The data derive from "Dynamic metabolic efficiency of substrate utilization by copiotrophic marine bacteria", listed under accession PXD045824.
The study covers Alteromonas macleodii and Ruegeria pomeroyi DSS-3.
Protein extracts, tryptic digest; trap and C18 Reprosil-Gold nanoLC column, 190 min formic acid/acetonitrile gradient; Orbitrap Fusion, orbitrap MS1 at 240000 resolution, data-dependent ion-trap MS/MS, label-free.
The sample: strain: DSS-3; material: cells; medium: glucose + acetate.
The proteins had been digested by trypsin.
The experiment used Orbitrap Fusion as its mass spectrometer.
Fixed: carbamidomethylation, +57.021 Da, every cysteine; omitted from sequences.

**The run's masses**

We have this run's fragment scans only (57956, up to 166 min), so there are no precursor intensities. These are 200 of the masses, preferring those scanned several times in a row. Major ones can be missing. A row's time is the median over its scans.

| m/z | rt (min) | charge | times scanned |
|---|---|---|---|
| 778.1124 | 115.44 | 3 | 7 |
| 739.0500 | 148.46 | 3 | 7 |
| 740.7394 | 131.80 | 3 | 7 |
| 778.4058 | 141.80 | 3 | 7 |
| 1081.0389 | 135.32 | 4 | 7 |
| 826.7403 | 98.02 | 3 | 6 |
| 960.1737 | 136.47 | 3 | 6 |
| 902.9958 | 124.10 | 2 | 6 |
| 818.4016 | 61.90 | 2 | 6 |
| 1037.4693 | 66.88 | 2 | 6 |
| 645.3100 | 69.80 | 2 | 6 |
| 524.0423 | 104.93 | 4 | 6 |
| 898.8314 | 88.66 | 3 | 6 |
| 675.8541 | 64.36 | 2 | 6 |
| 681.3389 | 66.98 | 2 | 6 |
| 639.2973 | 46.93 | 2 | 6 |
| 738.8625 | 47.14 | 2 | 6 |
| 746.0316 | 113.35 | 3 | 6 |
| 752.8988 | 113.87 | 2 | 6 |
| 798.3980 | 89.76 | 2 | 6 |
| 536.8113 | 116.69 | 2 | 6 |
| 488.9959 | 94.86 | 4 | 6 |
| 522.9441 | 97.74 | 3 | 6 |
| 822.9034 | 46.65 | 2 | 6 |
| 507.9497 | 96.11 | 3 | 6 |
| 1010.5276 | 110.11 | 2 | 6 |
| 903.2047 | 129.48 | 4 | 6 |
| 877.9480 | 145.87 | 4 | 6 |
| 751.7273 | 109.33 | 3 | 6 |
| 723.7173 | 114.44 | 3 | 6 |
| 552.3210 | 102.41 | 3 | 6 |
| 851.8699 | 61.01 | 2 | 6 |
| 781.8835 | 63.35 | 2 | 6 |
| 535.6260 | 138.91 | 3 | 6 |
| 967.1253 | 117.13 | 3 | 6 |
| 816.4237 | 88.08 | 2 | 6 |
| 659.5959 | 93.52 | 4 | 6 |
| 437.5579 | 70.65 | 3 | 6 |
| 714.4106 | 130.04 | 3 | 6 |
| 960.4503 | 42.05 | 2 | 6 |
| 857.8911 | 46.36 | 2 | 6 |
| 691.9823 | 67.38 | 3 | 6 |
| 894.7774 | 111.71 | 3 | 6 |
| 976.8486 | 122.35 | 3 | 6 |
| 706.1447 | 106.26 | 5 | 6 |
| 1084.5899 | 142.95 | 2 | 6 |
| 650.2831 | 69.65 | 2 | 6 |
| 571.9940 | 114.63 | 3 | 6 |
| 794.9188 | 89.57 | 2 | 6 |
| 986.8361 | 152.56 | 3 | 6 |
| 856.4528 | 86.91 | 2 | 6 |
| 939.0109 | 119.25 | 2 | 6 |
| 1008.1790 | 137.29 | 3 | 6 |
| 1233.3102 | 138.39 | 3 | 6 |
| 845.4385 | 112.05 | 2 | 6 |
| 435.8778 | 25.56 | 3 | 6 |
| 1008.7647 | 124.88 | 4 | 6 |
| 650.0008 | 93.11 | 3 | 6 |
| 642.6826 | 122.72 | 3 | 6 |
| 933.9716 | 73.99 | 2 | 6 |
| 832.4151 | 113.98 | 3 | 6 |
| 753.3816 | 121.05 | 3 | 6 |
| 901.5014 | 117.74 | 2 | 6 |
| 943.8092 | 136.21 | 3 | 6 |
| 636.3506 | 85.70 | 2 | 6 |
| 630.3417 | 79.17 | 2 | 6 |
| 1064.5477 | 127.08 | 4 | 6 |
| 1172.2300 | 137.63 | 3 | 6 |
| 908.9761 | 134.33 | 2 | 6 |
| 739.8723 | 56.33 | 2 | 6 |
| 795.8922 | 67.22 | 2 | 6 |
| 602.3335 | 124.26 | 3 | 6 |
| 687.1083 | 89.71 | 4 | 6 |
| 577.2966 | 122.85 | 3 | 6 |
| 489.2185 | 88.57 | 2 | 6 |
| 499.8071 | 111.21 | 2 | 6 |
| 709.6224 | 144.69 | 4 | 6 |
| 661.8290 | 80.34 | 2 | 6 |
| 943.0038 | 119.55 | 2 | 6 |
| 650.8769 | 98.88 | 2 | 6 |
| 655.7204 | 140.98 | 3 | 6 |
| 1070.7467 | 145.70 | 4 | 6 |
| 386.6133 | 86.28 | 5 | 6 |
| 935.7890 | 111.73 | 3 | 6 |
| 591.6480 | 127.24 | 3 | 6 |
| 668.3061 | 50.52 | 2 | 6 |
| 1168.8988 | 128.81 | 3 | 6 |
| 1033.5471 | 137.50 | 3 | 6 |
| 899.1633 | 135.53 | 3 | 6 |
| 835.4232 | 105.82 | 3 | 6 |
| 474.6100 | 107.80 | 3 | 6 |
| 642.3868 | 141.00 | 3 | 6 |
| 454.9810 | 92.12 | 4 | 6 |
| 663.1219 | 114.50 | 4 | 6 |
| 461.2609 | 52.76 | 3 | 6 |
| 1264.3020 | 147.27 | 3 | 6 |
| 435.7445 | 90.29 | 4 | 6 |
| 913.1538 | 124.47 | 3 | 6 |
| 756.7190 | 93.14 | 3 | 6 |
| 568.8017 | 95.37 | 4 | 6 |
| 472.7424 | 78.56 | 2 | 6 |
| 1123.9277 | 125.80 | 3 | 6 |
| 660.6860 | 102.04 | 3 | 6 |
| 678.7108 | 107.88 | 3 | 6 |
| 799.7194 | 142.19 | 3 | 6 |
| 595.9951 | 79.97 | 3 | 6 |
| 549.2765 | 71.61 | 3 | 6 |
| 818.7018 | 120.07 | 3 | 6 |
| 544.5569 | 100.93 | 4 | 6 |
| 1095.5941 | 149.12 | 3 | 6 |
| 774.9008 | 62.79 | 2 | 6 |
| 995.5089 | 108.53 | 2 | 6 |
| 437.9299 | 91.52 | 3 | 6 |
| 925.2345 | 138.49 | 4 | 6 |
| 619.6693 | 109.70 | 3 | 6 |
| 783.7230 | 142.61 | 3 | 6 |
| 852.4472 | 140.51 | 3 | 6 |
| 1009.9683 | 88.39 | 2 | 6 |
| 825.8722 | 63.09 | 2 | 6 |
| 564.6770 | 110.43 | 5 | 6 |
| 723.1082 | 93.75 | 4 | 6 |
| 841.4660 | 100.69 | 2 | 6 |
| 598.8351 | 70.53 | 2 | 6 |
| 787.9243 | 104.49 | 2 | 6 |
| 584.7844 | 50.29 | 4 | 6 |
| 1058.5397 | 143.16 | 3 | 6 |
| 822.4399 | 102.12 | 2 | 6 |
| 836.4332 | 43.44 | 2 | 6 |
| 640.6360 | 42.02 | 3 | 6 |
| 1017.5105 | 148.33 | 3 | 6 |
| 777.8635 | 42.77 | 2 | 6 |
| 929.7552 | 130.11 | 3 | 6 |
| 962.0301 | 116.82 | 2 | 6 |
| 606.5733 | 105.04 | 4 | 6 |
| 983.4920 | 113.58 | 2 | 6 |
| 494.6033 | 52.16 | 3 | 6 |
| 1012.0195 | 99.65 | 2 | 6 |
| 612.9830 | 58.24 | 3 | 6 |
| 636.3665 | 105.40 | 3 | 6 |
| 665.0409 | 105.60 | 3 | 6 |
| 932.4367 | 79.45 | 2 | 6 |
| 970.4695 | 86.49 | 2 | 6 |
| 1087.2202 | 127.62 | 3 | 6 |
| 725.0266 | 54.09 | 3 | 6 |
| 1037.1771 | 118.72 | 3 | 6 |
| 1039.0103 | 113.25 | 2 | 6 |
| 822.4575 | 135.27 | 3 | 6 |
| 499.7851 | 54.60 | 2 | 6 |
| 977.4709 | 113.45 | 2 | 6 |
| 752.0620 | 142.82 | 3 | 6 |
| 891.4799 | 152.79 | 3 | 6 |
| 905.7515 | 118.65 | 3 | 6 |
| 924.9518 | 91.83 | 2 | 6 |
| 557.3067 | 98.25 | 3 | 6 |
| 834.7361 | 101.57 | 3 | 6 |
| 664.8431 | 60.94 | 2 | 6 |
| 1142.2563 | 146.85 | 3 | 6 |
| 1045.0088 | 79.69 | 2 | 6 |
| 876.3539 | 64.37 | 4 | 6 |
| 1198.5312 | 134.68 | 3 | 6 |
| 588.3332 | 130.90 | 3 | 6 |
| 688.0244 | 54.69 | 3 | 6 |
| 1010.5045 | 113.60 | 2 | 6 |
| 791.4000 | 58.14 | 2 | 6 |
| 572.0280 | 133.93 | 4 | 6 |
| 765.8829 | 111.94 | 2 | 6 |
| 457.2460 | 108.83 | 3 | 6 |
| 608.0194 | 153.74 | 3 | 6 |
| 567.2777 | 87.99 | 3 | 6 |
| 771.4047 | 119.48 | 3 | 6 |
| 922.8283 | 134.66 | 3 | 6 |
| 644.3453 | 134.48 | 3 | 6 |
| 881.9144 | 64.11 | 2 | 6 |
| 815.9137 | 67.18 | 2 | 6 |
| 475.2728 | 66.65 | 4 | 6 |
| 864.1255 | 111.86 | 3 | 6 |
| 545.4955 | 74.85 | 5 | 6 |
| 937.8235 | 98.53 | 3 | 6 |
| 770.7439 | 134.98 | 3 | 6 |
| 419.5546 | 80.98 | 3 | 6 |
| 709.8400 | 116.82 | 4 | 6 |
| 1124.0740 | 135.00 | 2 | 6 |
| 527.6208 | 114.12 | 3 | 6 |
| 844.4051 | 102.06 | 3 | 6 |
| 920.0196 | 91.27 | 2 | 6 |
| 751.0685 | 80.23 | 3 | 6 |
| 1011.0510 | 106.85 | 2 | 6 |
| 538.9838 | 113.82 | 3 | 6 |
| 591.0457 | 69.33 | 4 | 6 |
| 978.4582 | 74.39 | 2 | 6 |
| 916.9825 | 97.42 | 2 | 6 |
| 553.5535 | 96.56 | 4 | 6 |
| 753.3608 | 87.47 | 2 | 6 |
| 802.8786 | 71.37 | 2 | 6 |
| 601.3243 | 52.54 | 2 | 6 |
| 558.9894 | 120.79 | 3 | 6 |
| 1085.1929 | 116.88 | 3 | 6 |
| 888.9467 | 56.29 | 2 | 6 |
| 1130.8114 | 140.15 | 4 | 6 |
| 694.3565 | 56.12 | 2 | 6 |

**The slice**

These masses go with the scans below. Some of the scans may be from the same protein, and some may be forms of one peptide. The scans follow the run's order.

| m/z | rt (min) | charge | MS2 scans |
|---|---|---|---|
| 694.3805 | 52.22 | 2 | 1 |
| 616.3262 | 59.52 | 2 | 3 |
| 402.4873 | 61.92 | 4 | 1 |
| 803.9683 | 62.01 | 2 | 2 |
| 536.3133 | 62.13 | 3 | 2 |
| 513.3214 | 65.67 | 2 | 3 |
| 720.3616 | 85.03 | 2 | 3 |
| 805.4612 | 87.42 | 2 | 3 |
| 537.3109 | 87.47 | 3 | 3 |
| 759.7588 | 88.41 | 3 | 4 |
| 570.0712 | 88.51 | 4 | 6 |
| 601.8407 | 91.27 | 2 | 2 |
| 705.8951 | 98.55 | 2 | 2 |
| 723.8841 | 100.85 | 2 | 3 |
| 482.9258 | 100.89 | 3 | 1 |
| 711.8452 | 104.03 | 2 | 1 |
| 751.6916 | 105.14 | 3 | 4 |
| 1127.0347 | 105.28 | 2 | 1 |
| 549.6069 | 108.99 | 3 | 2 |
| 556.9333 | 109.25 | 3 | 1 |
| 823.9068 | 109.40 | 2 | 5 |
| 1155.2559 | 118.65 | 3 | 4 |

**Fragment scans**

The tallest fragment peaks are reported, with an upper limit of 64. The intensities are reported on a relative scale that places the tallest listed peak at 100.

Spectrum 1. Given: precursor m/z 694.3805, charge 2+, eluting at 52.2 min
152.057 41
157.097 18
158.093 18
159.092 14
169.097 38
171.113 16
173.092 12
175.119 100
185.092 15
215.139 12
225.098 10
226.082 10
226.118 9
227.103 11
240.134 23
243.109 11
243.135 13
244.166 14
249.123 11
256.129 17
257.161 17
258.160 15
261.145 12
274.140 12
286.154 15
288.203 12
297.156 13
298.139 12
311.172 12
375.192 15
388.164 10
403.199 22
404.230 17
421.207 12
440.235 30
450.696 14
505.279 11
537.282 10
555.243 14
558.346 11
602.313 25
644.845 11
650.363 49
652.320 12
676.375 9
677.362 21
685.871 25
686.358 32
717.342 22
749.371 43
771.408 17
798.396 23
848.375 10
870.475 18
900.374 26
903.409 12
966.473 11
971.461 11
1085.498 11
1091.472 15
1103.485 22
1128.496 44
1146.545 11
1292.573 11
Proposed sequence: VAGCLVTEGVARR, 0.90
Ions assigned:
  175.119 y1
  558.346 y5
  644.845 y12²⁺
  171.113 b2
  388.164 b4
  158.093 y1-NH3
  771.408 y7-NH3
  870.475 y8-NH3

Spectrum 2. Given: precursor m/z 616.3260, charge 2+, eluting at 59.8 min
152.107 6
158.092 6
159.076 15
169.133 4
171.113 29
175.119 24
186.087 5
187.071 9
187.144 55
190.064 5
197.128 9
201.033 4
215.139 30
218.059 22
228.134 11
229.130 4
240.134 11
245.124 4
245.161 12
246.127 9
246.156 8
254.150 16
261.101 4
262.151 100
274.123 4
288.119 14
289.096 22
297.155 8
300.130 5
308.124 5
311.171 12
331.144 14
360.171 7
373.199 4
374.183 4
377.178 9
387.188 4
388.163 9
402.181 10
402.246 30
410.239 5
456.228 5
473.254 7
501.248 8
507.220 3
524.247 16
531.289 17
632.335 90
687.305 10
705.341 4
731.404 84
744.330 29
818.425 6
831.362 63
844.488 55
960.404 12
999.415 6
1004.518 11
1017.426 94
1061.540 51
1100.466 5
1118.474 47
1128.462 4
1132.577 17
Relative to scan 1, this peptide measures about 156.11 Da lighter. The peaks in common include that scan's b2, b4 and y1. Moved by the same mass: that scan's y5 to 402.246 (y4 here).
Proposed sequence: VAGCLVTEGVAR, 0.99
Ions assigned:
  175.119 y1
  246.156 y2
  402.246 y4
  531.289 y5
  632.335 y6
  731.404 y7
  844.488 y8
  1004.518 y9
  1061.540 y10
  1132.577 y11
  171.113 b2
  228.134 b3
  388.163 b4
  501.248 b5
  158.092 y1-NH3
  229.130 y2-NH3
  360.171 a4
  473.254 a5
  288.119 internal-TEG
  289.096 internal-AGC
  331.144 internal-GCL
  387.188 internal-VTEG
  402.181 internal-AGCL
Further peaks fit a co-eluting peptide: ITGESGYFDSR/2 at m/z 616.28, with b2 215.139, y2 262.151, y3 377.178, y4 524.247, y5 687.305, y6 744.330, y7 831.362, y8 960.404, y9 1017.426, y10 1118.474

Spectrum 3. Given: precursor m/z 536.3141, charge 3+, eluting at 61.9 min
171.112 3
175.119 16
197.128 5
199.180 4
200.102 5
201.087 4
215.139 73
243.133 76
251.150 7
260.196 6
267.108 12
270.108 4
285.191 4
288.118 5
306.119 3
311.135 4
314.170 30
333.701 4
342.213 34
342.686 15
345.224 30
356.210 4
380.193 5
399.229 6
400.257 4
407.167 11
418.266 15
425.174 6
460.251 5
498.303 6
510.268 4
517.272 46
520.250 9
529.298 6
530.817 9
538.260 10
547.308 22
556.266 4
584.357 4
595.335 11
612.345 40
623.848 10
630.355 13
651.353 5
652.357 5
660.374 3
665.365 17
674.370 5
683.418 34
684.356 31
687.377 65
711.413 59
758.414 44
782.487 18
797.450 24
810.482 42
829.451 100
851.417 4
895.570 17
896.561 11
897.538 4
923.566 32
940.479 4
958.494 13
Proposed sequence: LLRDNVVIHEGTLK, 0.99
Ions assigned:
  260.196 y2
  418.266 y4
  547.308 y5
  342.686 y6²⁺
  797.450 y7
  399.229 y7²⁺
  498.303 b4
  612.345 b5
  711.413 b6
  356.210 b6²⁺
  810.482 b7
  923.566 b8
  530.817 b9²⁺
  595.335 b10²⁺
  623.848 b11²⁺
  674.370 b12²⁺
  400.257 y4-H2O
  529.298 y5-H2O
  665.365 b12-H2O²⁺
  199.180 a2
  683.418 a6
  782.487 a7
  895.570 a8
  270.108 internal-EGT-H2O
  288.118 internal-EGT
  380.193 internal-IHE
  425.174 internal-HEGT
Further peaks fit a co-eluting peptide: LEAAGLGDAVR/2 at m/z 536.29, with y1 175.119, b2 243.133, b3 314.170, y3 345.224, y4 460.251, y5 517.272, y6 630.355, y7 687.377, y8 758.414, y9 829.451, y10 958.494

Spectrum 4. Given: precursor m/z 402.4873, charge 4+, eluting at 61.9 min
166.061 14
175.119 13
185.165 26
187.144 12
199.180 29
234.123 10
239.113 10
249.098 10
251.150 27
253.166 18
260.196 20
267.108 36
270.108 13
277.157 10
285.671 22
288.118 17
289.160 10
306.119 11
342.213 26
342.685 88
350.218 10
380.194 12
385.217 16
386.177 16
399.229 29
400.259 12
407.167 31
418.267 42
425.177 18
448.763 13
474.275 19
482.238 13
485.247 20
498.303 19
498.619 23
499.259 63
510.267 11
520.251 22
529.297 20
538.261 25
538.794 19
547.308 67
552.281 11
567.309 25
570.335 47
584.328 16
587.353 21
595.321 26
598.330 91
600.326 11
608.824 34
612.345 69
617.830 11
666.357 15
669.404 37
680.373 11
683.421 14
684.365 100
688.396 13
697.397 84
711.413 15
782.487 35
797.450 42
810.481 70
Same neutral mass as scan 3, at another charge and at about the same time. Recurring here: that scan's b6, b7, y2, y4, y5, y6²⁺, y7 and y7²⁺.
Proposed sequence: LLRDNVVIHEGTLK, 0.99
Ions assigned:
  260.196 y2
  418.267 y4
  547.308 y5
  684.365 y6
  342.685 y6²⁺
  797.450 y7
  399.229 y7²⁺
  448.763 y8²⁺
  498.619 y13³⁺
  498.303 b4
  612.345 b5
  711.413 b6
  810.481 b7
  400.259 y4-H2O
  529.297 y5-H2O
  666.357 y6-H2O
  595.321 b5-NH3
  199.180 a2
  683.421 a6
  782.487 a7
  239.113 internal-HE-CO
  249.098 internal-HE-H2O
  251.150 internal-IH
  267.108 internal-HE
  270.108 internal-EGT-H2O
  288.118 internal-EGT
  350.218 internal-VIH
  380.194 internal-IHE
  385.217 internal-LRD
  386.177 internal-RDN
  425.177 internal-HEGT
  485.247 internal-RDNV
  499.259 internal-LRDN

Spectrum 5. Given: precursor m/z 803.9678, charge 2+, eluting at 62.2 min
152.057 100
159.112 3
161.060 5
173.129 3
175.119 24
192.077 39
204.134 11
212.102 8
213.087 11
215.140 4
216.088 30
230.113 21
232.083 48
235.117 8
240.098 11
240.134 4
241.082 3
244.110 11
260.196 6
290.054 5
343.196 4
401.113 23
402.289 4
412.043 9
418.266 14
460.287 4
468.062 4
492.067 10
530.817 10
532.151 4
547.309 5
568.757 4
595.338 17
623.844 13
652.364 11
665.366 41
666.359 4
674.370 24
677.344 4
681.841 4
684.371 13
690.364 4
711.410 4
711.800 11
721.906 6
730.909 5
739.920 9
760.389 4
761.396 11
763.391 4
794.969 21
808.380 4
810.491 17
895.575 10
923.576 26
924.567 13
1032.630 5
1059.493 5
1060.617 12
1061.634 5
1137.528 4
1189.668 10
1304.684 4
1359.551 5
Same neutral mass as scan 3, at another charge and at about the same time. Recurring here: that scan's b8, b9²⁺, b10²⁺, b11²⁺, b12²⁺, y2, y4 and y5.
Proposed sequence: LLRDNVVIHEGTLK, 0.99
Ions assigned:
  260.196 y2
  418.266 y4
  547.309 y5
  684.371 y6
  711.410 b6
  810.491 b7
  923.576 b8
  1060.617 b9
  530.817 b9²⁺
  1189.668 b10
  595.338 b10²⁺
  623.844 b11²⁺
  674.370 b12²⁺
  730.909 b13²⁺
  666.359 y6-H2O
  665.366 b12-H2O²⁺
  721.906 b13-H2O²⁺
  895.575 a8
  1032.630 a9
  794.969 precursor-H2O²⁺

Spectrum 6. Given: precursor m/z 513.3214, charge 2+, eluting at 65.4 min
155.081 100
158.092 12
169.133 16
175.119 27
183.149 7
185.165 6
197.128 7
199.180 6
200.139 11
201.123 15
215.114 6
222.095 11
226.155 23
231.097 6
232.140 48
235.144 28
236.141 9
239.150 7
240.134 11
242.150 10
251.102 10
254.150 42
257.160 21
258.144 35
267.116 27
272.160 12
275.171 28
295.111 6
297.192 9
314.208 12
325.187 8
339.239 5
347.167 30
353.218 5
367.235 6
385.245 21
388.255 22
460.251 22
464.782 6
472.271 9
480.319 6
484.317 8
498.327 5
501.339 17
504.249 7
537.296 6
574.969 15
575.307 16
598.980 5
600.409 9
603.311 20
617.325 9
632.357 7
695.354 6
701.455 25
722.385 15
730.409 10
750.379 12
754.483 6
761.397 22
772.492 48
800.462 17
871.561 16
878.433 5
Proposed sequence: GPVATVLIQK, 0.99
Ions assigned:
  275.171 y2
  388.255 y3
  501.339 y4
  600.409 y5
  701.455 y6
  772.492 y7
  871.561 y8
  155.081 b2
  254.150 b3
  325.187 b4
  257.160 y2-H2O
  258.144 y2-NH3
  484.317 y4-NH3
  754.483 y7-H2O
  236.141 b3-H2O
  226.155 a3
  297.192 a4
  272.160 internal-VAT
  314.208 internal-TVL
  385.245 internal-ATVL

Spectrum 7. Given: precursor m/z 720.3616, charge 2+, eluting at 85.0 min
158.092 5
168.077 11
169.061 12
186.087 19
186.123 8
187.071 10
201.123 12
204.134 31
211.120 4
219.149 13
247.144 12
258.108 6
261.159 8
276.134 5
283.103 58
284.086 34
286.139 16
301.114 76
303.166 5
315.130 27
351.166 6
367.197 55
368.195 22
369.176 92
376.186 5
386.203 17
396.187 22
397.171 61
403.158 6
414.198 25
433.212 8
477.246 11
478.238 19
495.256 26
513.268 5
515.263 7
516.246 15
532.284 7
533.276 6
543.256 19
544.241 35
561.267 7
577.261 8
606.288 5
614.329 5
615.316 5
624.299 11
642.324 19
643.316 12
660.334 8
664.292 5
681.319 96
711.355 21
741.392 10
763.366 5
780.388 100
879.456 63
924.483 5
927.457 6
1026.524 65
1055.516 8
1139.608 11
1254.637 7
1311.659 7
Proposed sequence: QGDIFVVGEQYGK, 0.99
Ions assigned:
  204.134 y2
  367.197 y3
  495.256 y4
  624.299 y5
  681.319 y6
  780.388 y7
  879.456 y8
  1026.524 y9
  1139.608 y10
  1254.637 y11
  1311.659 y12
  186.087 b2
  301.114 b3
  414.198 b4
  561.267 b5
  660.334 b6
  186.123 y2-H2O
  477.246 y4-H2O
  606.288 y5-H2O
  664.292 y6-NH3
  763.366 y7-NH3
  168.077 b2-H2O
  169.061 b2-NH3
  283.103 b3-H2O
  284.086 b3-NH3
  396.187 b4-H2O
  397.171 b4-NH3
  543.256 b5-H2O
  544.241 b5-NH3
  642.324 b6-H2O
  741.392 b7-H2O
  927.457 b9-H2O
  1055.516 b10-H2O
  158.092 a2
  386.203 a4
  711.355 precursor-H2O²⁺
  187.071 internal-GE
  219.149 internal-FV-CO
  247.144 internal-FV
  258.108 internal-EQ
  261.159 internal-IF
  286.139 internal-GDI
  315.130 internal-GEQ
  376.186 internal-DIF

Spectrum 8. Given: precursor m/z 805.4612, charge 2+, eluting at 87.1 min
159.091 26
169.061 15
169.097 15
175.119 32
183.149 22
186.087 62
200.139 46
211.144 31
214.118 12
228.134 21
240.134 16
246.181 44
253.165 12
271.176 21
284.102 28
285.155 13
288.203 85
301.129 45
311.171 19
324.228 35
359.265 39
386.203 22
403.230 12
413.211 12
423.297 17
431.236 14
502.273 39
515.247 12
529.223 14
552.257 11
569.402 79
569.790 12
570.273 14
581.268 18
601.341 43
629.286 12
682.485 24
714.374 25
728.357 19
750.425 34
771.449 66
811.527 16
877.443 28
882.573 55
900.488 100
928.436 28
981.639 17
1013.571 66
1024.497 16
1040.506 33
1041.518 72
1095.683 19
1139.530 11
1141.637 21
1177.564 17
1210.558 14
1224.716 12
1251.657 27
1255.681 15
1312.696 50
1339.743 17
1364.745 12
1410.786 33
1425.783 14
Proposed sequence: AKADENVAELPILVK, 0.99
Ions assigned:
  246.181 y2
  359.265 y3
  569.402 y5
  682.485 y6
  811.527 y7
  882.573 y8
  981.639 y9
  1095.683 y10
  1224.716 y11
  1339.743 y12
  1410.786 y13
  200.139 b2
  271.176 b3
  386.203 b4
  515.247 b5
  629.286 b6
  728.357 b7
  928.436 b9
  1041.518 b10
  569.790 b11²⁺
  1251.657 b12
  1364.745 b13
  253.165 b3-H2O
  1024.497 b10-NH3
  285.155 internal-NVA
  324.228 internal-LPI
  423.297 internal-PILV
Further peaks fit a co-eluting peptide: GQIGNQIEGIVAQQR/2 at m/z 805.93, with y1 175.119, b2 186.087, y3 431.236, y4 502.273, y5 601.341, y7 771.449, y8 900.488, y9 1013.571, y10 1141.637, y11 1255.681, y12 1312.696, y13 1425.783

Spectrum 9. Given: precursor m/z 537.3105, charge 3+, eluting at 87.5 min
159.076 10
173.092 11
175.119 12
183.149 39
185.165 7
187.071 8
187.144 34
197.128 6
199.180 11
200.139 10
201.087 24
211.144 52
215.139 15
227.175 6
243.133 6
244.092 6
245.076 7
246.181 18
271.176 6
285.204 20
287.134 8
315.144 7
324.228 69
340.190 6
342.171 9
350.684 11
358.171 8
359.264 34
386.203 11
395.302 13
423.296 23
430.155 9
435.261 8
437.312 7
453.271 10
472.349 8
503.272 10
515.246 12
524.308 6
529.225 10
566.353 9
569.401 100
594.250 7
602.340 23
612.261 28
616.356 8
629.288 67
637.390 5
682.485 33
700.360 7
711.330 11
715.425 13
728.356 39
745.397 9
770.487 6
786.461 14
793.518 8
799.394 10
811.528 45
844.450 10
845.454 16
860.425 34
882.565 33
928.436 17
The same neutral mass as scan 8, in a different charge state and at about the same time. Recurring here: scan 8's b7, b9, y2, y3, y5, y6, y7 and y8.
Proposed sequence: AKADENVAELPILVK, 0.99
Ions assigned:
  246.181 y2
  359.264 y3
  472.349 y4
  569.401 y5
  285.204 y5²⁺
  682.485 y6
  811.528 y7
  882.565 y8
  200.139 b2
  271.176 b3
  386.203 b4
  515.246 b5
  629.288 b6
  728.356 b7
  799.394 b8
  928.436 b9
  793.518 y7-H2O
  612.261 b6-NH3
  711.330 b7-NH3
  700.360 a7
  159.076 internal-AD-CO
  173.092 internal-AE-CO
  183.149 internal-LP-CO
  187.071 internal-AD
  199.180 internal-IL-CO
  201.087 internal-AE
  211.144 internal-LP
  215.139 internal-EL-CO
  227.175 internal-IL
  243.133 internal-EL
  244.092 internal-EN
  245.076 internal-DE
  324.228 internal-LPI
  423.296 internal-PILV
  430.155 internal-ADEN
  437.312 internal-LPIL
  453.271 internal-ELPI

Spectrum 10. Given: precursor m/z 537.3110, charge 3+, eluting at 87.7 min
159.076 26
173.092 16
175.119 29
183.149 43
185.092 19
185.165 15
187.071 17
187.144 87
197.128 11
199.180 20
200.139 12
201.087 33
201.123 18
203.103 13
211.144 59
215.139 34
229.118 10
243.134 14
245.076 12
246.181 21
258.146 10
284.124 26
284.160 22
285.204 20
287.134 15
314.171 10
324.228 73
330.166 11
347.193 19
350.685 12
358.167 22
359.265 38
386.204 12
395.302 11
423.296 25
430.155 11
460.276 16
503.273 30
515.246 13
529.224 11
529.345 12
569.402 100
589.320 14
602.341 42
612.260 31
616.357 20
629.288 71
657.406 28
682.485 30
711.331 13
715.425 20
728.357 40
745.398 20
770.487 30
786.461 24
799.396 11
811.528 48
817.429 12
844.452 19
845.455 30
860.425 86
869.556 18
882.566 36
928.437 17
The same precursor as scan 9 and at about the same time. The peaks in common include that scan's b9, y2, y3, y5, y5²⁺, y6, y7 and y8.
Proposed sequence: AKADENVAELPILVK, 0.99
Ions assigned:
  246.181 y2
  359.265 y3
  569.402 y5
  285.204 y5²⁺
  682.485 y6
  811.528 y7
  882.566 y8
  200.139 b2
  386.204 b4
  515.246 b5
  629.288 b6
  728.357 b7
  799.396 b8
  928.437 b9
  185.092 b4-NH3²⁺
  612.260 b6-NH3
  711.331 b7-NH3
  314.171 internal-AEL
  324.228 internal-LPI
  423.296 internal-PILV
  430.155 internal-ADEN
Further peaks fit a co-eluting peptide: MKPADFTDLEIAEK/3 at m/z 536.60, with y3 347.193, y4 460.276, y5 589.320, y7 817.429

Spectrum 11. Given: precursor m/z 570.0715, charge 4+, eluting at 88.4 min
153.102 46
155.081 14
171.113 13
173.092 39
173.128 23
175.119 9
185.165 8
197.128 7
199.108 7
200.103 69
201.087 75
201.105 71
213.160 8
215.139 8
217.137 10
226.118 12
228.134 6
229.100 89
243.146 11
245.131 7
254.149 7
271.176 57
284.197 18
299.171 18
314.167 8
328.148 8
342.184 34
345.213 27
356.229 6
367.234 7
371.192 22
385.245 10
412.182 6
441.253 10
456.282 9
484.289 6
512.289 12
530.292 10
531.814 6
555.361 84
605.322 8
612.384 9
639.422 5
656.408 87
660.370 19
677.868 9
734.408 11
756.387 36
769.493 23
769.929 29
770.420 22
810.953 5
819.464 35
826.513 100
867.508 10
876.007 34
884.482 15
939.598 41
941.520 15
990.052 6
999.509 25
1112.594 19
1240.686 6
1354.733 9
Proposed sequence: AAGVPMIVAINKIDKPEANPTK, 0.99
Ions assigned:
  345.213 y3
  530.292 y5
  756.387 y7
  884.482 y8
  999.509 y9
  1112.594 y10
  1240.686 y11
  1354.733 y12
  677.868 y12²⁺
  734.408 y13²⁺
  769.929 y14²⁺
  819.464 y15²⁺
  876.007 y16²⁺
  941.520 y17²⁺
  990.052 y18²⁺
  660.370 y18³⁺
  200.103 b3
  299.171 b4
  810.953 y15-NH3²⁺
  271.176 a4
  228.134 internal-AGV
  254.149 internal-GVP
  284.197 internal-IVA
  342.184 internal-PMI
  356.229 internal-INK
  412.182 internal-PEAN
  441.253 internal-VPMI
  512.289 internal-PMIVA

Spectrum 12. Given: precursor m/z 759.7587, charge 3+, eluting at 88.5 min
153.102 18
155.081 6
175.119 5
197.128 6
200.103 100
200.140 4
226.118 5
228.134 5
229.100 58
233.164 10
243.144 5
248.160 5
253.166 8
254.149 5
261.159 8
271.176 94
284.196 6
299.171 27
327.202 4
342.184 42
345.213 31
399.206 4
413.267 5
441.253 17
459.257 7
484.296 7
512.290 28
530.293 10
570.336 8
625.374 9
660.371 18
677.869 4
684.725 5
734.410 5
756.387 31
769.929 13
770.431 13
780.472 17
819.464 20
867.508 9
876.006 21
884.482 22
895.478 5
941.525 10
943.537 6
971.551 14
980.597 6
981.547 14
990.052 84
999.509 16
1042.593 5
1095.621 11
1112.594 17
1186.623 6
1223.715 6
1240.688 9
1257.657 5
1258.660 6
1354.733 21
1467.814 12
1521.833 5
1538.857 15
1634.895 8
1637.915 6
Same neutral mass as scan 11, at another charge and at about the same time. Shared peaks include scan 11's y12, y12²⁺, y13²⁺, y14²⁺, y15²⁺, y16²⁺, y17²⁺ and y18²⁺.
Proposed sequence: AAGVPMIVAINKIDKPEANPTK, 0.99
Ions assigned:
  248.160 y2
  345.213 y3
  459.257 y4
  530.293 y5
  756.387 y7
  884.482 y8
  999.509 y9
  1112.594 y10
  1240.688 y11
  1354.733 y12
  677.869 y12²⁺
  1467.814 y13
  734.410 y13²⁺
  1538.857 y14
  769.929 y14²⁺
  1637.915 y15
  819.464 y15²⁺
  876.006 y16²⁺
  941.525 y17²⁺
  990.052 y18²⁺
  200.103 b3
  299.171 b4
  327.202 y3-H2O
  1521.833 y14-NH3
  981.547 y18-NH3²⁺
  271.176 a4
  197.128 internal-VP
  200.140 internal-IN-CO
  228.134 internal-IN
  229.100 internal-PM
  243.144 internal-NK
  254.149 internal-GVP
  284.196 internal-IVA
  342.184 internal-PMI
  441.253 internal-VPMI
  512.290 internal-PMIVA
  625.374 internal-PMIVAI
  770.431 y14²⁺ isotope

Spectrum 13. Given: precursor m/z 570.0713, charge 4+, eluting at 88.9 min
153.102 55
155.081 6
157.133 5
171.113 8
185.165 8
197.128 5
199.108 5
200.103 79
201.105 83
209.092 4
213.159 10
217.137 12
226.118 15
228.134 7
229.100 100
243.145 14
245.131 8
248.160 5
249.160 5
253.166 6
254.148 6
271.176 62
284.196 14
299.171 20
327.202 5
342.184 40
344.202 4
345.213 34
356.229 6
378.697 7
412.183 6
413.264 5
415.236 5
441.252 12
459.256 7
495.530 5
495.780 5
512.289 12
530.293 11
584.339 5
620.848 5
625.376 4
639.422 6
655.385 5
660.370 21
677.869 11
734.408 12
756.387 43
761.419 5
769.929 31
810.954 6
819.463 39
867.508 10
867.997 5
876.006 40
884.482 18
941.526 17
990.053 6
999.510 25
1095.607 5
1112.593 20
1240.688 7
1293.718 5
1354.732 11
Same precursor as scan 11. The peaks in common include that scan's y12²⁺, y13²⁺, y14²⁺, y15²⁺, y16²⁺, y17²⁺, y18²⁺ and y18³⁺.
Proposed sequence: AAGVPMIVAINKIDKPEANPTK, 0.99
Ions assigned:
  248.160 y2
  345.213 y3
  459.256 y4
  530.293 y5
  756.387 y7
  378.697 y7²⁺
  884.482 y8
  999.510 y9
  1112.593 y10
  1240.688 y11
  620.848 y11²⁺
  1354.732 y12
  677.869 y12²⁺
  734.408 y13²⁺
  769.929 y14²⁺
  819.463 y15²⁺
  876.006 y16²⁺
  584.339 y16³⁺
  941.526 y17²⁺
  990.053 y18²⁺
  660.370 y18³⁺
  200.103 b3
  299.171 b4
  327.202 y3-H2O
  761.419 y14-NH3²⁺
  810.954 y15-NH3²⁺
  271.176 a4
  171.113 internal-VA
  185.165 internal-IV-CO
  197.128 internal-VP
  199.108 internal-PT
  201.105 internal-PM-CO
  213.159 internal-IV
  217.137 internal-MI-CO
  228.134 internal-IN
  229.100 internal-PM
  243.145 internal-NK
  245.131 internal-MI
  254.148 internal-GVP
  284.196 internal-IVA
  342.184 internal-PMI
  344.202 internal-MIV
  356.229 internal-INK
  412.183 internal-PEAN
  415.236 internal-MIVA
  441.252 internal-VPMI
  512.289 internal-PMIVA
  625.376 internal-PMIVAI

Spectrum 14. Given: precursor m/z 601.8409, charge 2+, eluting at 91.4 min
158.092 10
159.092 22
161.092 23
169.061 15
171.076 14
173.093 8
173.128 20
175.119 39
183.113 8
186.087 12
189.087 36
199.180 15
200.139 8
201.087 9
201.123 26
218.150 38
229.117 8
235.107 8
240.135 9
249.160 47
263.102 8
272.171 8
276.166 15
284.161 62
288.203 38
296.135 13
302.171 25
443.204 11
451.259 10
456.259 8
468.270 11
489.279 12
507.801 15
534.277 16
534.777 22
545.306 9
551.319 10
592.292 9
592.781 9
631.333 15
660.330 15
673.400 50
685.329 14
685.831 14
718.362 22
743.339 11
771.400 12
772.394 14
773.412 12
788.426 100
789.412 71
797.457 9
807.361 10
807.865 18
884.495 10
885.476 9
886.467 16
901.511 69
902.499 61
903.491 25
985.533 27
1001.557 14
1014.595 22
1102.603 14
Proposed sequence: TSLLDAIRDAK, 0.99
Ions assigned:
  218.150 y2
  489.279 y4
  673.400 y6
  788.426 y7
  901.511 y8
  451.259 y8²⁺
  1014.595 y9
  507.801 y9²⁺
  551.319 y10²⁺
  189.087 b2
  302.171 b3
  985.533 b9
  200.139 y2-H2O
  201.123 y2-NH3
  771.400 y7-NH3
  171.076 b2-H2O
  284.161 b3-H2O
  161.092 a2
  229.117 internal-LD
  456.259 internal-DAIR

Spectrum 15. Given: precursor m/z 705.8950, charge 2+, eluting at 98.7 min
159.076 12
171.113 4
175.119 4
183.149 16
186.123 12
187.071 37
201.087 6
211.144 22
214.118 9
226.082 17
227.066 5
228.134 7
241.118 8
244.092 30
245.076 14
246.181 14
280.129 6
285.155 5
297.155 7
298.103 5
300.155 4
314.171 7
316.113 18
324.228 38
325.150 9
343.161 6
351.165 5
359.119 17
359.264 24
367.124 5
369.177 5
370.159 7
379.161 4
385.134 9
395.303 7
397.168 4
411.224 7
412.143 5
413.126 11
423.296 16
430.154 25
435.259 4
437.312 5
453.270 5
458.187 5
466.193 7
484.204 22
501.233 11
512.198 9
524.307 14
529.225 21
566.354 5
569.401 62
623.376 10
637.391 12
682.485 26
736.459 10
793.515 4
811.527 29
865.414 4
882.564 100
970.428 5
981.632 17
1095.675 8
Compared with scan 8, this peptide measures about 199.13 Da lighter. The peaks in common include scan 8's y2, y3, y5, y6, y7, y8, y9 and y10. Moved by the same mass: that scan's b4 to 187.071 (b2 here), b5 to 316.113 (b3 here), b6 to 430.154 (b4 here), b7 to 529.225 (b5 here).
Proposed sequence: ADENVAELPILVK, 0.99
Ions assigned:
  246.181 y2
  359.264 y3
  569.401 y5
  682.485 y6
  811.527 y7
  882.564 y8
  981.632 y9
  1095.675 y10
  187.071 b2
  316.113 b3
  430.154 b4
  529.225 b5
  793.515 y7-H2O
  298.103 b3-H2O
  412.143 b4-H2O
  413.126 b4-NH3
  512.198 b5-NH3
  159.076 a2
  501.233 a5
  171.113 internal-VA
  183.149 internal-LP-CO
  186.123 internal-NV-CO
  201.087 internal-AE
  211.144 internal-LP
  214.118 internal-NV
  226.082 internal-EN-H2O
  227.066 internal-DE-H2O
  244.092 internal-EN
  245.076 internal-DE
  285.155 internal-NVA
  300.155 internal-VAE
  314.171 internal-AEL
  324.228 internal-LPI
  325.150 internal-ENV-H2O
  343.161 internal-ENV
  359.119 internal-DEN
  411.224 internal-AELP
  423.296 internal-PILV
  437.312 internal-LPIL
  453.270 internal-ELPI
  458.187 internal-DENV

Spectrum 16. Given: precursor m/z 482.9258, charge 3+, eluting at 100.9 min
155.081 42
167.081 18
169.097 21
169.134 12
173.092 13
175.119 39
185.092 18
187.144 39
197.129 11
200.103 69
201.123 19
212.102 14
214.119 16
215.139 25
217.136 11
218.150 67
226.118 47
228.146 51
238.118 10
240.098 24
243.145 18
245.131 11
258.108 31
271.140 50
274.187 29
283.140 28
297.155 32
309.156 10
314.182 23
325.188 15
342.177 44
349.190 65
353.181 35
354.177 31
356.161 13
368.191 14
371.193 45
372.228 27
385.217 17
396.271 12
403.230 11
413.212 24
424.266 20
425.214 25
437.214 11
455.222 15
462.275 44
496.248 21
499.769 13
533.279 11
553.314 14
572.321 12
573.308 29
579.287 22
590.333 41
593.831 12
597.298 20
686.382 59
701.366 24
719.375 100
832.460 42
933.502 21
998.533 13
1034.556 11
Proposed sequence: AAAGAATTLEQLMAK, 0.99
Ions assigned:
  218.150 y2
  349.190 y3
  462.275 y4
  590.333 y5
  719.375 y6
  832.460 y7
  933.502 y8
  1034.556 y9
  214.119 b3
  271.140 b4
  342.177 b5
  413.212 b6
  201.123 y2-NH3
  573.308 y5-NH3
  701.366 y6-H2O
  496.248 b7-H2O
  597.298 b8-H2O
  243.145 a4
  314.182 a5
  385.217 a6
  200.103 internal-AAG
  353.181 internal-LEQ-H2O
  371.193 internal-LEQ

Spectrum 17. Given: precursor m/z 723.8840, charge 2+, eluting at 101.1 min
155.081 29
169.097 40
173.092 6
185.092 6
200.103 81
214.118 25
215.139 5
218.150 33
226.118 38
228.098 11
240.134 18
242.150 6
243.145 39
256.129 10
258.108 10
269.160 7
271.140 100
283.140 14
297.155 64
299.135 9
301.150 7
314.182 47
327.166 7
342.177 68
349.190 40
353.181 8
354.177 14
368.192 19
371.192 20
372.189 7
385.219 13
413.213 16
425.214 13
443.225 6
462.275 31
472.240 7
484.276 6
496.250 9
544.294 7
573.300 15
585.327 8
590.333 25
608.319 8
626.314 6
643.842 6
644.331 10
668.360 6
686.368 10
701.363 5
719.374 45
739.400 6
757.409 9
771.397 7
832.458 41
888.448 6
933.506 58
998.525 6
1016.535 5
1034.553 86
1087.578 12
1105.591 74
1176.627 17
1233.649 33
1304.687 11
The same neutral mass as scan 16, in a different charge state and at about the same time. Shared peaks include that scan's y2, y3, y4, y5, y6, y7, y8 and y9.
Proposed sequence: AAAGAATTLEQLMAK, 0.99
Ions assigned:
  218.150 y2
  349.190 y3
  462.275 y4
  590.333 y5
  719.374 y6
  832.458 y7
  933.506 y8
  1034.553 y9
  1105.591 y10
  1176.627 y11
  1233.649 y12
  1304.687 y13
  214.118 b3
  271.140 b4
  342.177 b5
  413.213 b6
  573.300 y5-NH3
  701.363 y6-H2O
  1016.535 y9-H2O
  1087.578 y10-H2O
  544.294 y10-H2O²⁺
  608.319 y12-H2O²⁺
  643.842 y13-H2O²⁺
  644.331 y13-NH3²⁺
  496.250 b7-H2O
  243.145 a4
  314.182 a5
  385.219 a6
  155.081 internal-AT-H2O
  173.092 internal-AT
  200.103 internal-AAG
  215.139 internal-TL
  242.150 internal-QL
  258.108 internal-EQ
  301.150 internal-GAAT
  353.181 internal-LEQ-H2O
  371.192 internal-LEQ
  472.240 internal-TLEQ
  484.276 internal-LEQL

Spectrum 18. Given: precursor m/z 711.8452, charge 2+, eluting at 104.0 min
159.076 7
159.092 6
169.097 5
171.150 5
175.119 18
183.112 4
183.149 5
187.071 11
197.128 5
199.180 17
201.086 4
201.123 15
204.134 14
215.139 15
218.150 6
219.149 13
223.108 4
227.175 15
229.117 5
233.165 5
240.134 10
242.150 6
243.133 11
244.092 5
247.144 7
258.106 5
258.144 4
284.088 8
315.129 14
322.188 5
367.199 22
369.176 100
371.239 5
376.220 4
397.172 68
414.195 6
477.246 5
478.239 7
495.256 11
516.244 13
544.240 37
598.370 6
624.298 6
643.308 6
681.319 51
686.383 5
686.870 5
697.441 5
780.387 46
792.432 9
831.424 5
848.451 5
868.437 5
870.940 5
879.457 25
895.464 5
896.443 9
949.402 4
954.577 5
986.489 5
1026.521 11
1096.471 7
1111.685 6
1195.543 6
Relative to scan 7, this peptide measures about 17.03 Da lighter. Shared peaks include scan 7's y2, y3, y4, y5, y6, y7, y8 and y9. Shifted by that mass: that scan's b3 to 284.088, b4 to 397.172, b5 to 544.240, b6 to 643.308.
Proposed sequence: [-17.0265]-QGDIFVVGEQYGK, 0.99
Ions assigned:
  204.134 y2
  367.199 y3
  495.256 y4
  624.298 y5
  681.319 y6
  780.387 y7
  879.457 y8
  1026.521 y9
  284.088 b3
  397.172 b4
  544.240 b5
  643.308 b6
  477.246 y4-H2O
  369.176 a4
  516.244 a5
  159.076 internal-GE-CO
  187.071 internal-GE
  201.123 internal-DI-CO
  219.149 internal-FV-CO
  229.117 internal-DI
  247.144 internal-FV
  258.106 internal-EQ
  315.129 internal-GEQ
  414.195 internal-VGEQ

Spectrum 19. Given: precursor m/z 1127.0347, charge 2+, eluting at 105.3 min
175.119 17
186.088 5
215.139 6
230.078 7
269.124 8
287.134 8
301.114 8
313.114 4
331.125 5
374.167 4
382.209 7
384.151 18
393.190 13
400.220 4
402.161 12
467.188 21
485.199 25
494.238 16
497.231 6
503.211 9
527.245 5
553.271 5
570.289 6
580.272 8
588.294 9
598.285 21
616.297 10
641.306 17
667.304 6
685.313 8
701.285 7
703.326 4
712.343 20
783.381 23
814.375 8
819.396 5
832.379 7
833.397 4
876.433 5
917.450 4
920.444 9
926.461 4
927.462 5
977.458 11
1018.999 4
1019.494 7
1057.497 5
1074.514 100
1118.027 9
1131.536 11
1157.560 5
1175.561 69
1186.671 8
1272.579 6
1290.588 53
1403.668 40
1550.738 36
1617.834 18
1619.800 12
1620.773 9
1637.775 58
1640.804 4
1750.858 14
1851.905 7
Proposed sequence: TDGGATLSFLDTPGHAAFTSMR, 0.99
Ions assigned:
  175.119 y1
  393.190 y3
  494.238 y4
  641.306 y5
  712.343 y6
  783.381 y7
  920.444 y8
  977.458 y9
  1074.514 y10
  1175.561 y11
  1290.588 y12
  1403.668 y13
  1550.738 y14
  1637.775 y15
  819.396 y15²⁺
  1750.858 y16
  1851.905 y17
  926.461 y17²⁺
  1018.999 y20²⁺
  331.125 b4
  402.161 b5
  503.211 b6
  616.297 b7
  703.326 b8
  1057.497 y10-NH3
  1157.560 y11-H2O
  1272.579 y12-H2O
  917.450 y17-H2O²⁺
  313.114 b4-H2O
  384.151 b5-H2O
  485.199 b6-H2O
  598.285 b7-H2O
  685.313 b8-H2O
  832.379 b9-H2O
  374.167 a5
  588.294 a7
  1118.027 precursor-H2O²⁺
  186.088 internal-GGA
  215.139 internal-TL
  230.078 internal-DGG
  287.134 internal-GGAT
  301.114 internal-DGGA
  1019.494 y20²⁺ isotope

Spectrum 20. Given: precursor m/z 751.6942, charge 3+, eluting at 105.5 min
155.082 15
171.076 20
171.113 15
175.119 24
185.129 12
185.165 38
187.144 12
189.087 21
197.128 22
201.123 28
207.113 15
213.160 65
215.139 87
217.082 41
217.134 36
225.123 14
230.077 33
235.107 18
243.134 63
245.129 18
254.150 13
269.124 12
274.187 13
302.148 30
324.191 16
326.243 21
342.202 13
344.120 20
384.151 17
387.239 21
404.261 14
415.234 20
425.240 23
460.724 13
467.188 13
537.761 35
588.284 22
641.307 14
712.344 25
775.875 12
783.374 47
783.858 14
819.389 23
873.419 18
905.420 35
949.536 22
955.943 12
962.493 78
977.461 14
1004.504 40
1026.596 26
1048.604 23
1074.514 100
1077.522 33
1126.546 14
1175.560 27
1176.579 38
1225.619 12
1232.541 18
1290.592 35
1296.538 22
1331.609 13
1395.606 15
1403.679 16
The same neutral mass as scan 19, at another charge and at about the same time. Shared peaks include scan 19's y6, y7, y9, y10, y11, y12, y13 and y15²⁺.
Proposed sequence: TDGGATLSFLDTPGHAAFTSMR, 0.99
Ions assigned:
  175.119 y1
  641.307 y5
  712.344 y6
  783.374 y7
  460.724 y8²⁺
  977.461 y9
  1074.514 y10
  537.761 y10²⁺
  1175.560 y11
  588.284 y11²⁺
  1290.592 y12
  1403.679 y13
  775.875 y14²⁺
  819.389 y15²⁺
  217.082 b2
  384.151 b5-H2O
  189.087 a2
  230.077 internal-DGG

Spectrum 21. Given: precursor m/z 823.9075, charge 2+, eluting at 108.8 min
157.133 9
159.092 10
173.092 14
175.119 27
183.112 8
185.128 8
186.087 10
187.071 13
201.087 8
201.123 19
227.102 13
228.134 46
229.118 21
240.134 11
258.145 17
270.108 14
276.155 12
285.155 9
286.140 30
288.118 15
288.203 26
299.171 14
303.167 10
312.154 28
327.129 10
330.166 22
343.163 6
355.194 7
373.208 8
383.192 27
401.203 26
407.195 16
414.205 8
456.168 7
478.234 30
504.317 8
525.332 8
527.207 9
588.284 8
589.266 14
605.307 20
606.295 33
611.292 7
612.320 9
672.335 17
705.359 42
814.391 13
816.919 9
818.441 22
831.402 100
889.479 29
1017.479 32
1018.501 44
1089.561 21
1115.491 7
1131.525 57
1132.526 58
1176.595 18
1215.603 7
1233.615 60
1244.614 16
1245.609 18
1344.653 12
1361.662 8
Proposed sequence: ADVQGSAEAIVQAMEK, 0.99
Ions assigned:
  276.155 y2
  407.195 y3
  478.234 y4
  606.295 y5
  705.359 y6
  818.441 y7
  889.479 y8
  1089.561 y10
  1176.595 y11
  1233.615 y12
  1361.662 y13
  187.071 b2
  286.140 b3
  588.284 y5-H2O
  589.266 y5-NH3
  1215.603 y12-H2O
  1344.653 y13-NH3
  672.335 y13-H2O²⁺
  258.145 a3
  270.108 internal-SAE-H2O
  285.155 internal-VQG
  288.118 internal-SAE
  299.171 internal-VQA
  343.163 internal-DVQ

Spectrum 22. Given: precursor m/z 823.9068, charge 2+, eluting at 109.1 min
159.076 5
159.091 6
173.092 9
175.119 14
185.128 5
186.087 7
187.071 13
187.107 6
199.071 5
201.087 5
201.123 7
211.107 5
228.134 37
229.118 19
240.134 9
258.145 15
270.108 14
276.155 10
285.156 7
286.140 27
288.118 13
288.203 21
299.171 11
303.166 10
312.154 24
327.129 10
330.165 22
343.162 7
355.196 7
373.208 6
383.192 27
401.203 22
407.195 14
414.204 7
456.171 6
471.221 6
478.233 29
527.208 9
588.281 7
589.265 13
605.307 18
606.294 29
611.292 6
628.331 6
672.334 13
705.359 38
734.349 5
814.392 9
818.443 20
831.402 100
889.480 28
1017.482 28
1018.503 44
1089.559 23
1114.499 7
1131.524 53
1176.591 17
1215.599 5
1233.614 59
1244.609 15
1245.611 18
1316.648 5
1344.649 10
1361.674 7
The same precursor as scan 21 and at about the same time. Recurring here: that scan's y5, y6, y7, y8, y10, y11, y12 and y13.
Proposed sequence: ADVQGSAEAIVQAMEK, 0.99
Ions assigned:
  276.155 y2
  407.195 y3
  478.233 y4
  606.294 y5
  705.359 y6
  818.443 y7
  889.480 y8
  1089.559 y10
  1176.591 y11
  1233.614 y12
  1361.674 y13
  187.071 b2
  286.140 b3
  471.221 b5
  588.281 y5-H2O
  589.265 y5-NH3
  1215.599 y12-H2O
  1344.649 y13-NH3
  672.334 y13-H2O²⁺
  159.076 a2
  258.145 a3
  270.108 internal-SAE-H2O
  285.156 internal-VQG
  288.118 internal-SAE
  299.171 internal-VQA
  343.162 internal-DVQ

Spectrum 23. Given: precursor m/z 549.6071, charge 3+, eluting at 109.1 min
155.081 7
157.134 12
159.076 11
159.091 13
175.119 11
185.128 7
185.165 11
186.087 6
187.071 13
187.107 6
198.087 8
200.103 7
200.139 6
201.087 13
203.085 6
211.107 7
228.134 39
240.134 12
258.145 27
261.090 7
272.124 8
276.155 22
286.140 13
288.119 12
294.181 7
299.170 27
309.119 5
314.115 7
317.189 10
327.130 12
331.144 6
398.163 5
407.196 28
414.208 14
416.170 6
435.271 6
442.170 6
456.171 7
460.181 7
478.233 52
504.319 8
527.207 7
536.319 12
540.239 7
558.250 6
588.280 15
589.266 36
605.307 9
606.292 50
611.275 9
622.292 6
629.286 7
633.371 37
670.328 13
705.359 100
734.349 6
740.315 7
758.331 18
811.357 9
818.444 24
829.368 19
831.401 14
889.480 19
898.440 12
The same neutral mass as scan 22, in a different charge state and at about the same time. Shared peaks include scan 22's b3, y2, y3, y4, y5, y6, y7 and y8.
Proposed sequence: ADVQGSAEAIVQAMEK, 0.99
Ions assigned:
  276.155 y2
  407.196 y3
  478.233 y4
  606.292 y5
  705.359 y6
  818.444 y7
  889.480 y8
  187.071 b2
  286.140 b3
  558.250 b6
  629.286 b7
  758.331 b8
  829.368 b9
  588.280 y5-H2O
  589.266 y5-NH3
  540.239 b6-H2O
  611.275 b7-H2O
  740.315 b8-H2O
  811.357 b9-H2O
  159.076 a2
  258.145 a3
  157.134 internal-AI-CO
  185.128 internal-AI
  186.087 internal-QG
  200.103 internal-QA
  200.139 internal-VQ-CO
  201.087 internal-AE
  203.085 internal-AM
  228.134 internal-VQ
  261.090 internal-ME
  272.124 internal-AEA
  288.119 internal-SAE
  299.170 internal-VQA
  331.144 internal-QAM
Further peaks fit a co-eluting peptide: LYHAGQLDLPTLFR/3 at m/z 548.64, with y1 175.119, y3 435.271, y4 536.319, y5 633.371, b6 670.328, b8 898.440

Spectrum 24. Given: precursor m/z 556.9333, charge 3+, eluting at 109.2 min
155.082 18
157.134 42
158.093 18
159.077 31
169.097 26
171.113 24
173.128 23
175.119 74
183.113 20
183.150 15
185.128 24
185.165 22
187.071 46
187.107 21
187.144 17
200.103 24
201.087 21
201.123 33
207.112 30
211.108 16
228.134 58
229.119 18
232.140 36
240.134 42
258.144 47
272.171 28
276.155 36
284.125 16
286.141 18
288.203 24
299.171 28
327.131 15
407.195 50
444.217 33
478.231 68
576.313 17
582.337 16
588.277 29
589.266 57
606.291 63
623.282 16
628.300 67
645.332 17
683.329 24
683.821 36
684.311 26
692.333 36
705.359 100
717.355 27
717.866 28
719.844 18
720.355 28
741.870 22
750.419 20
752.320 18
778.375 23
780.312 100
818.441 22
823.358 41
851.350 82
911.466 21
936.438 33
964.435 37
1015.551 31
Against scan 21, this peptide measures about 21.98 Da heavier. Shared peaks include that scan's b2, b3, y2, y3, y4, y5, y6 and y7.
Proposed sequence: ADVQGSAEAIVQAMEK with a sodium ion in place of a proton (+21.982 Da); the site is not settled, 0.90
Ions assigned:
  276.155 y2
  407.195 y3
  478.231 y4
  606.291 y5
  705.359 y6
  818.441 y7
  628.300 y12²⁺
  692.333 y13²⁺
  741.870 y14²⁺
  187.071 b2
  286.141 b3
  780.312 b8
  851.350 b9
  964.435 b10
  588.277 y5-H2O
  589.266 y5-NH3
  683.329 y13-H2O²⁺
  683.821 y13-NH3²⁺
  159.077 a2
  258.144 a3
  752.320 a8
  823.358 a9
  936.438 a10
  157.134 internal-AI-CO
  185.128 internal-AI
  200.103 internal-QA
  228.134 internal-VQ
  299.171 internal-VQA

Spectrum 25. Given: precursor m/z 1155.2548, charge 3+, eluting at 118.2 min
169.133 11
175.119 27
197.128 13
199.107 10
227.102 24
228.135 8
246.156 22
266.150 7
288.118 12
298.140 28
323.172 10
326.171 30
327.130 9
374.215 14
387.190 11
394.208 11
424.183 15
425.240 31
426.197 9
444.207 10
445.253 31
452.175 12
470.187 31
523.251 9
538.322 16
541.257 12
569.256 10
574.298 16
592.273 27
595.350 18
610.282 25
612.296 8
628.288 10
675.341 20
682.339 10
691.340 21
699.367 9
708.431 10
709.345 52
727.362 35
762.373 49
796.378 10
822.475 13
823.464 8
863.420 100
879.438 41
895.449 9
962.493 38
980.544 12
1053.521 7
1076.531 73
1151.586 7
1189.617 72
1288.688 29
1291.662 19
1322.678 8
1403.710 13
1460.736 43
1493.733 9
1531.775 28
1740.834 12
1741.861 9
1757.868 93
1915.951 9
Proposed sequence: VSEAGPSVPVEVLGLNGTPEAGDVLNVTSTEAQAR, 0.99
Ions assigned:
  175.119 y1
  246.156 y2
  374.215 y3
  445.253 y4
  574.298 y5
  675.341 y6
  762.373 y7
  863.420 y8
  962.493 y9
  1076.531 y10
  1189.617 y11
  1288.688 y12
  1403.710 y13
  1460.736 y14
  1531.775 y15
  1757.868 y17
  879.438 y17²⁺
  1915.951 y19
  387.190 b4
  444.207 b5
  541.257 b6
  628.288 b7
  727.362 b8
  1151.586 b12
  1740.834 y17-NH3
  298.140 b3-H2O
  426.197 b5-H2O
  523.251 b6-H2O
  610.282 b7-H2O
  709.345 b8-H2O
  699.367 a8
  169.133 internal-VP-CO
  197.128 internal-VP
  199.107 internal-TP
  227.102 internal-PE
  228.135 internal-LN
  288.118 internal-SEA
  326.171 internal-PVE
  425.240 internal-VPVE
  470.187 internal-PEAGD
  538.322 internal-PVEVL
  569.256 internal-PEAGDV

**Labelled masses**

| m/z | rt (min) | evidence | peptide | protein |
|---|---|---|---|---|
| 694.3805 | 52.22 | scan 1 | VAGCLVTEGVARR | infB |
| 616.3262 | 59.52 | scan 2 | VAGCLVTEGVAR | infB |
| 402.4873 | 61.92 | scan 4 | LLRDNVVIHEGTLK | infB |
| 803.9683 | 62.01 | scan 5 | LLRDNVVIHEGTLK | infB |
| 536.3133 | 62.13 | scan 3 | LLRDNVVIHEGTLK | infB |
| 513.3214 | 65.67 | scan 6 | GPVATVLIQK | infB |
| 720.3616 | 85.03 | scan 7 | QGDIFVVGEQYGK | infB |
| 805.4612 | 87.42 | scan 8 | AKADENVAELPILVK | infB |
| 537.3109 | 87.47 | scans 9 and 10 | AKADENVAELPILVK | infB |
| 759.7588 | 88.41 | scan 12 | AAGVPMIVAINKIDKPEANPTK | infB |
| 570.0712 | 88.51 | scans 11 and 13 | AAGVPMIVAINKIDKPEANPTK | infB |
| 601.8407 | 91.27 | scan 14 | TSLLDAIRDAK | infB |
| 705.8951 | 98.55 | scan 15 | ADENVAELPILVK | infB |
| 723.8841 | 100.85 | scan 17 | AAAGAATTLEQLMAK | infB |
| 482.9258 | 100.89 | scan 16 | AAAGAATTLEQLMAK | infB |
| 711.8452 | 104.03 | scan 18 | [-17.0265]-QGDIFVVGEQYGK | infB |
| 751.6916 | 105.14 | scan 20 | TDGGATLSFLDTPGHAAFTSMR | infB |
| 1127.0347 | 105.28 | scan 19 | TDGGATLSFLDTPGHAAFTSMR | infB |
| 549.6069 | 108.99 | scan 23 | ADVQGSAEAIVQAMEK | infB |
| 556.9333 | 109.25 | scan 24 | ADVQGSAEAIVQAMEK with a sodium ion in place of a proton (+21.982 Da); the site is not settled | infB |
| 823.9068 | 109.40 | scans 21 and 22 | ADVQGSAEAIVQAMEK | infB |
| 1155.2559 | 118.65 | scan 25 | VSEAGPSVPVEVLGLNGTPEAGDVLNVTSTEAQAR | infB |

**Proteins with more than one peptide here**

- Scans 1, 2, 3, 4, 5, 6, 7, 8, 9, 10, 11, 12, 13, 14, 15, 16, 17, 18, 19, 20, 21, 22, 23, 24 and 25: 13 peptides of Translation initiation factor IF-2 (infB, Q5LWL4). These scans cover residues 348-358, 378-399, 432-453, 523-532, 537-549, 561-595, 610-655, 757-769 and 775-788 of its 835 residues.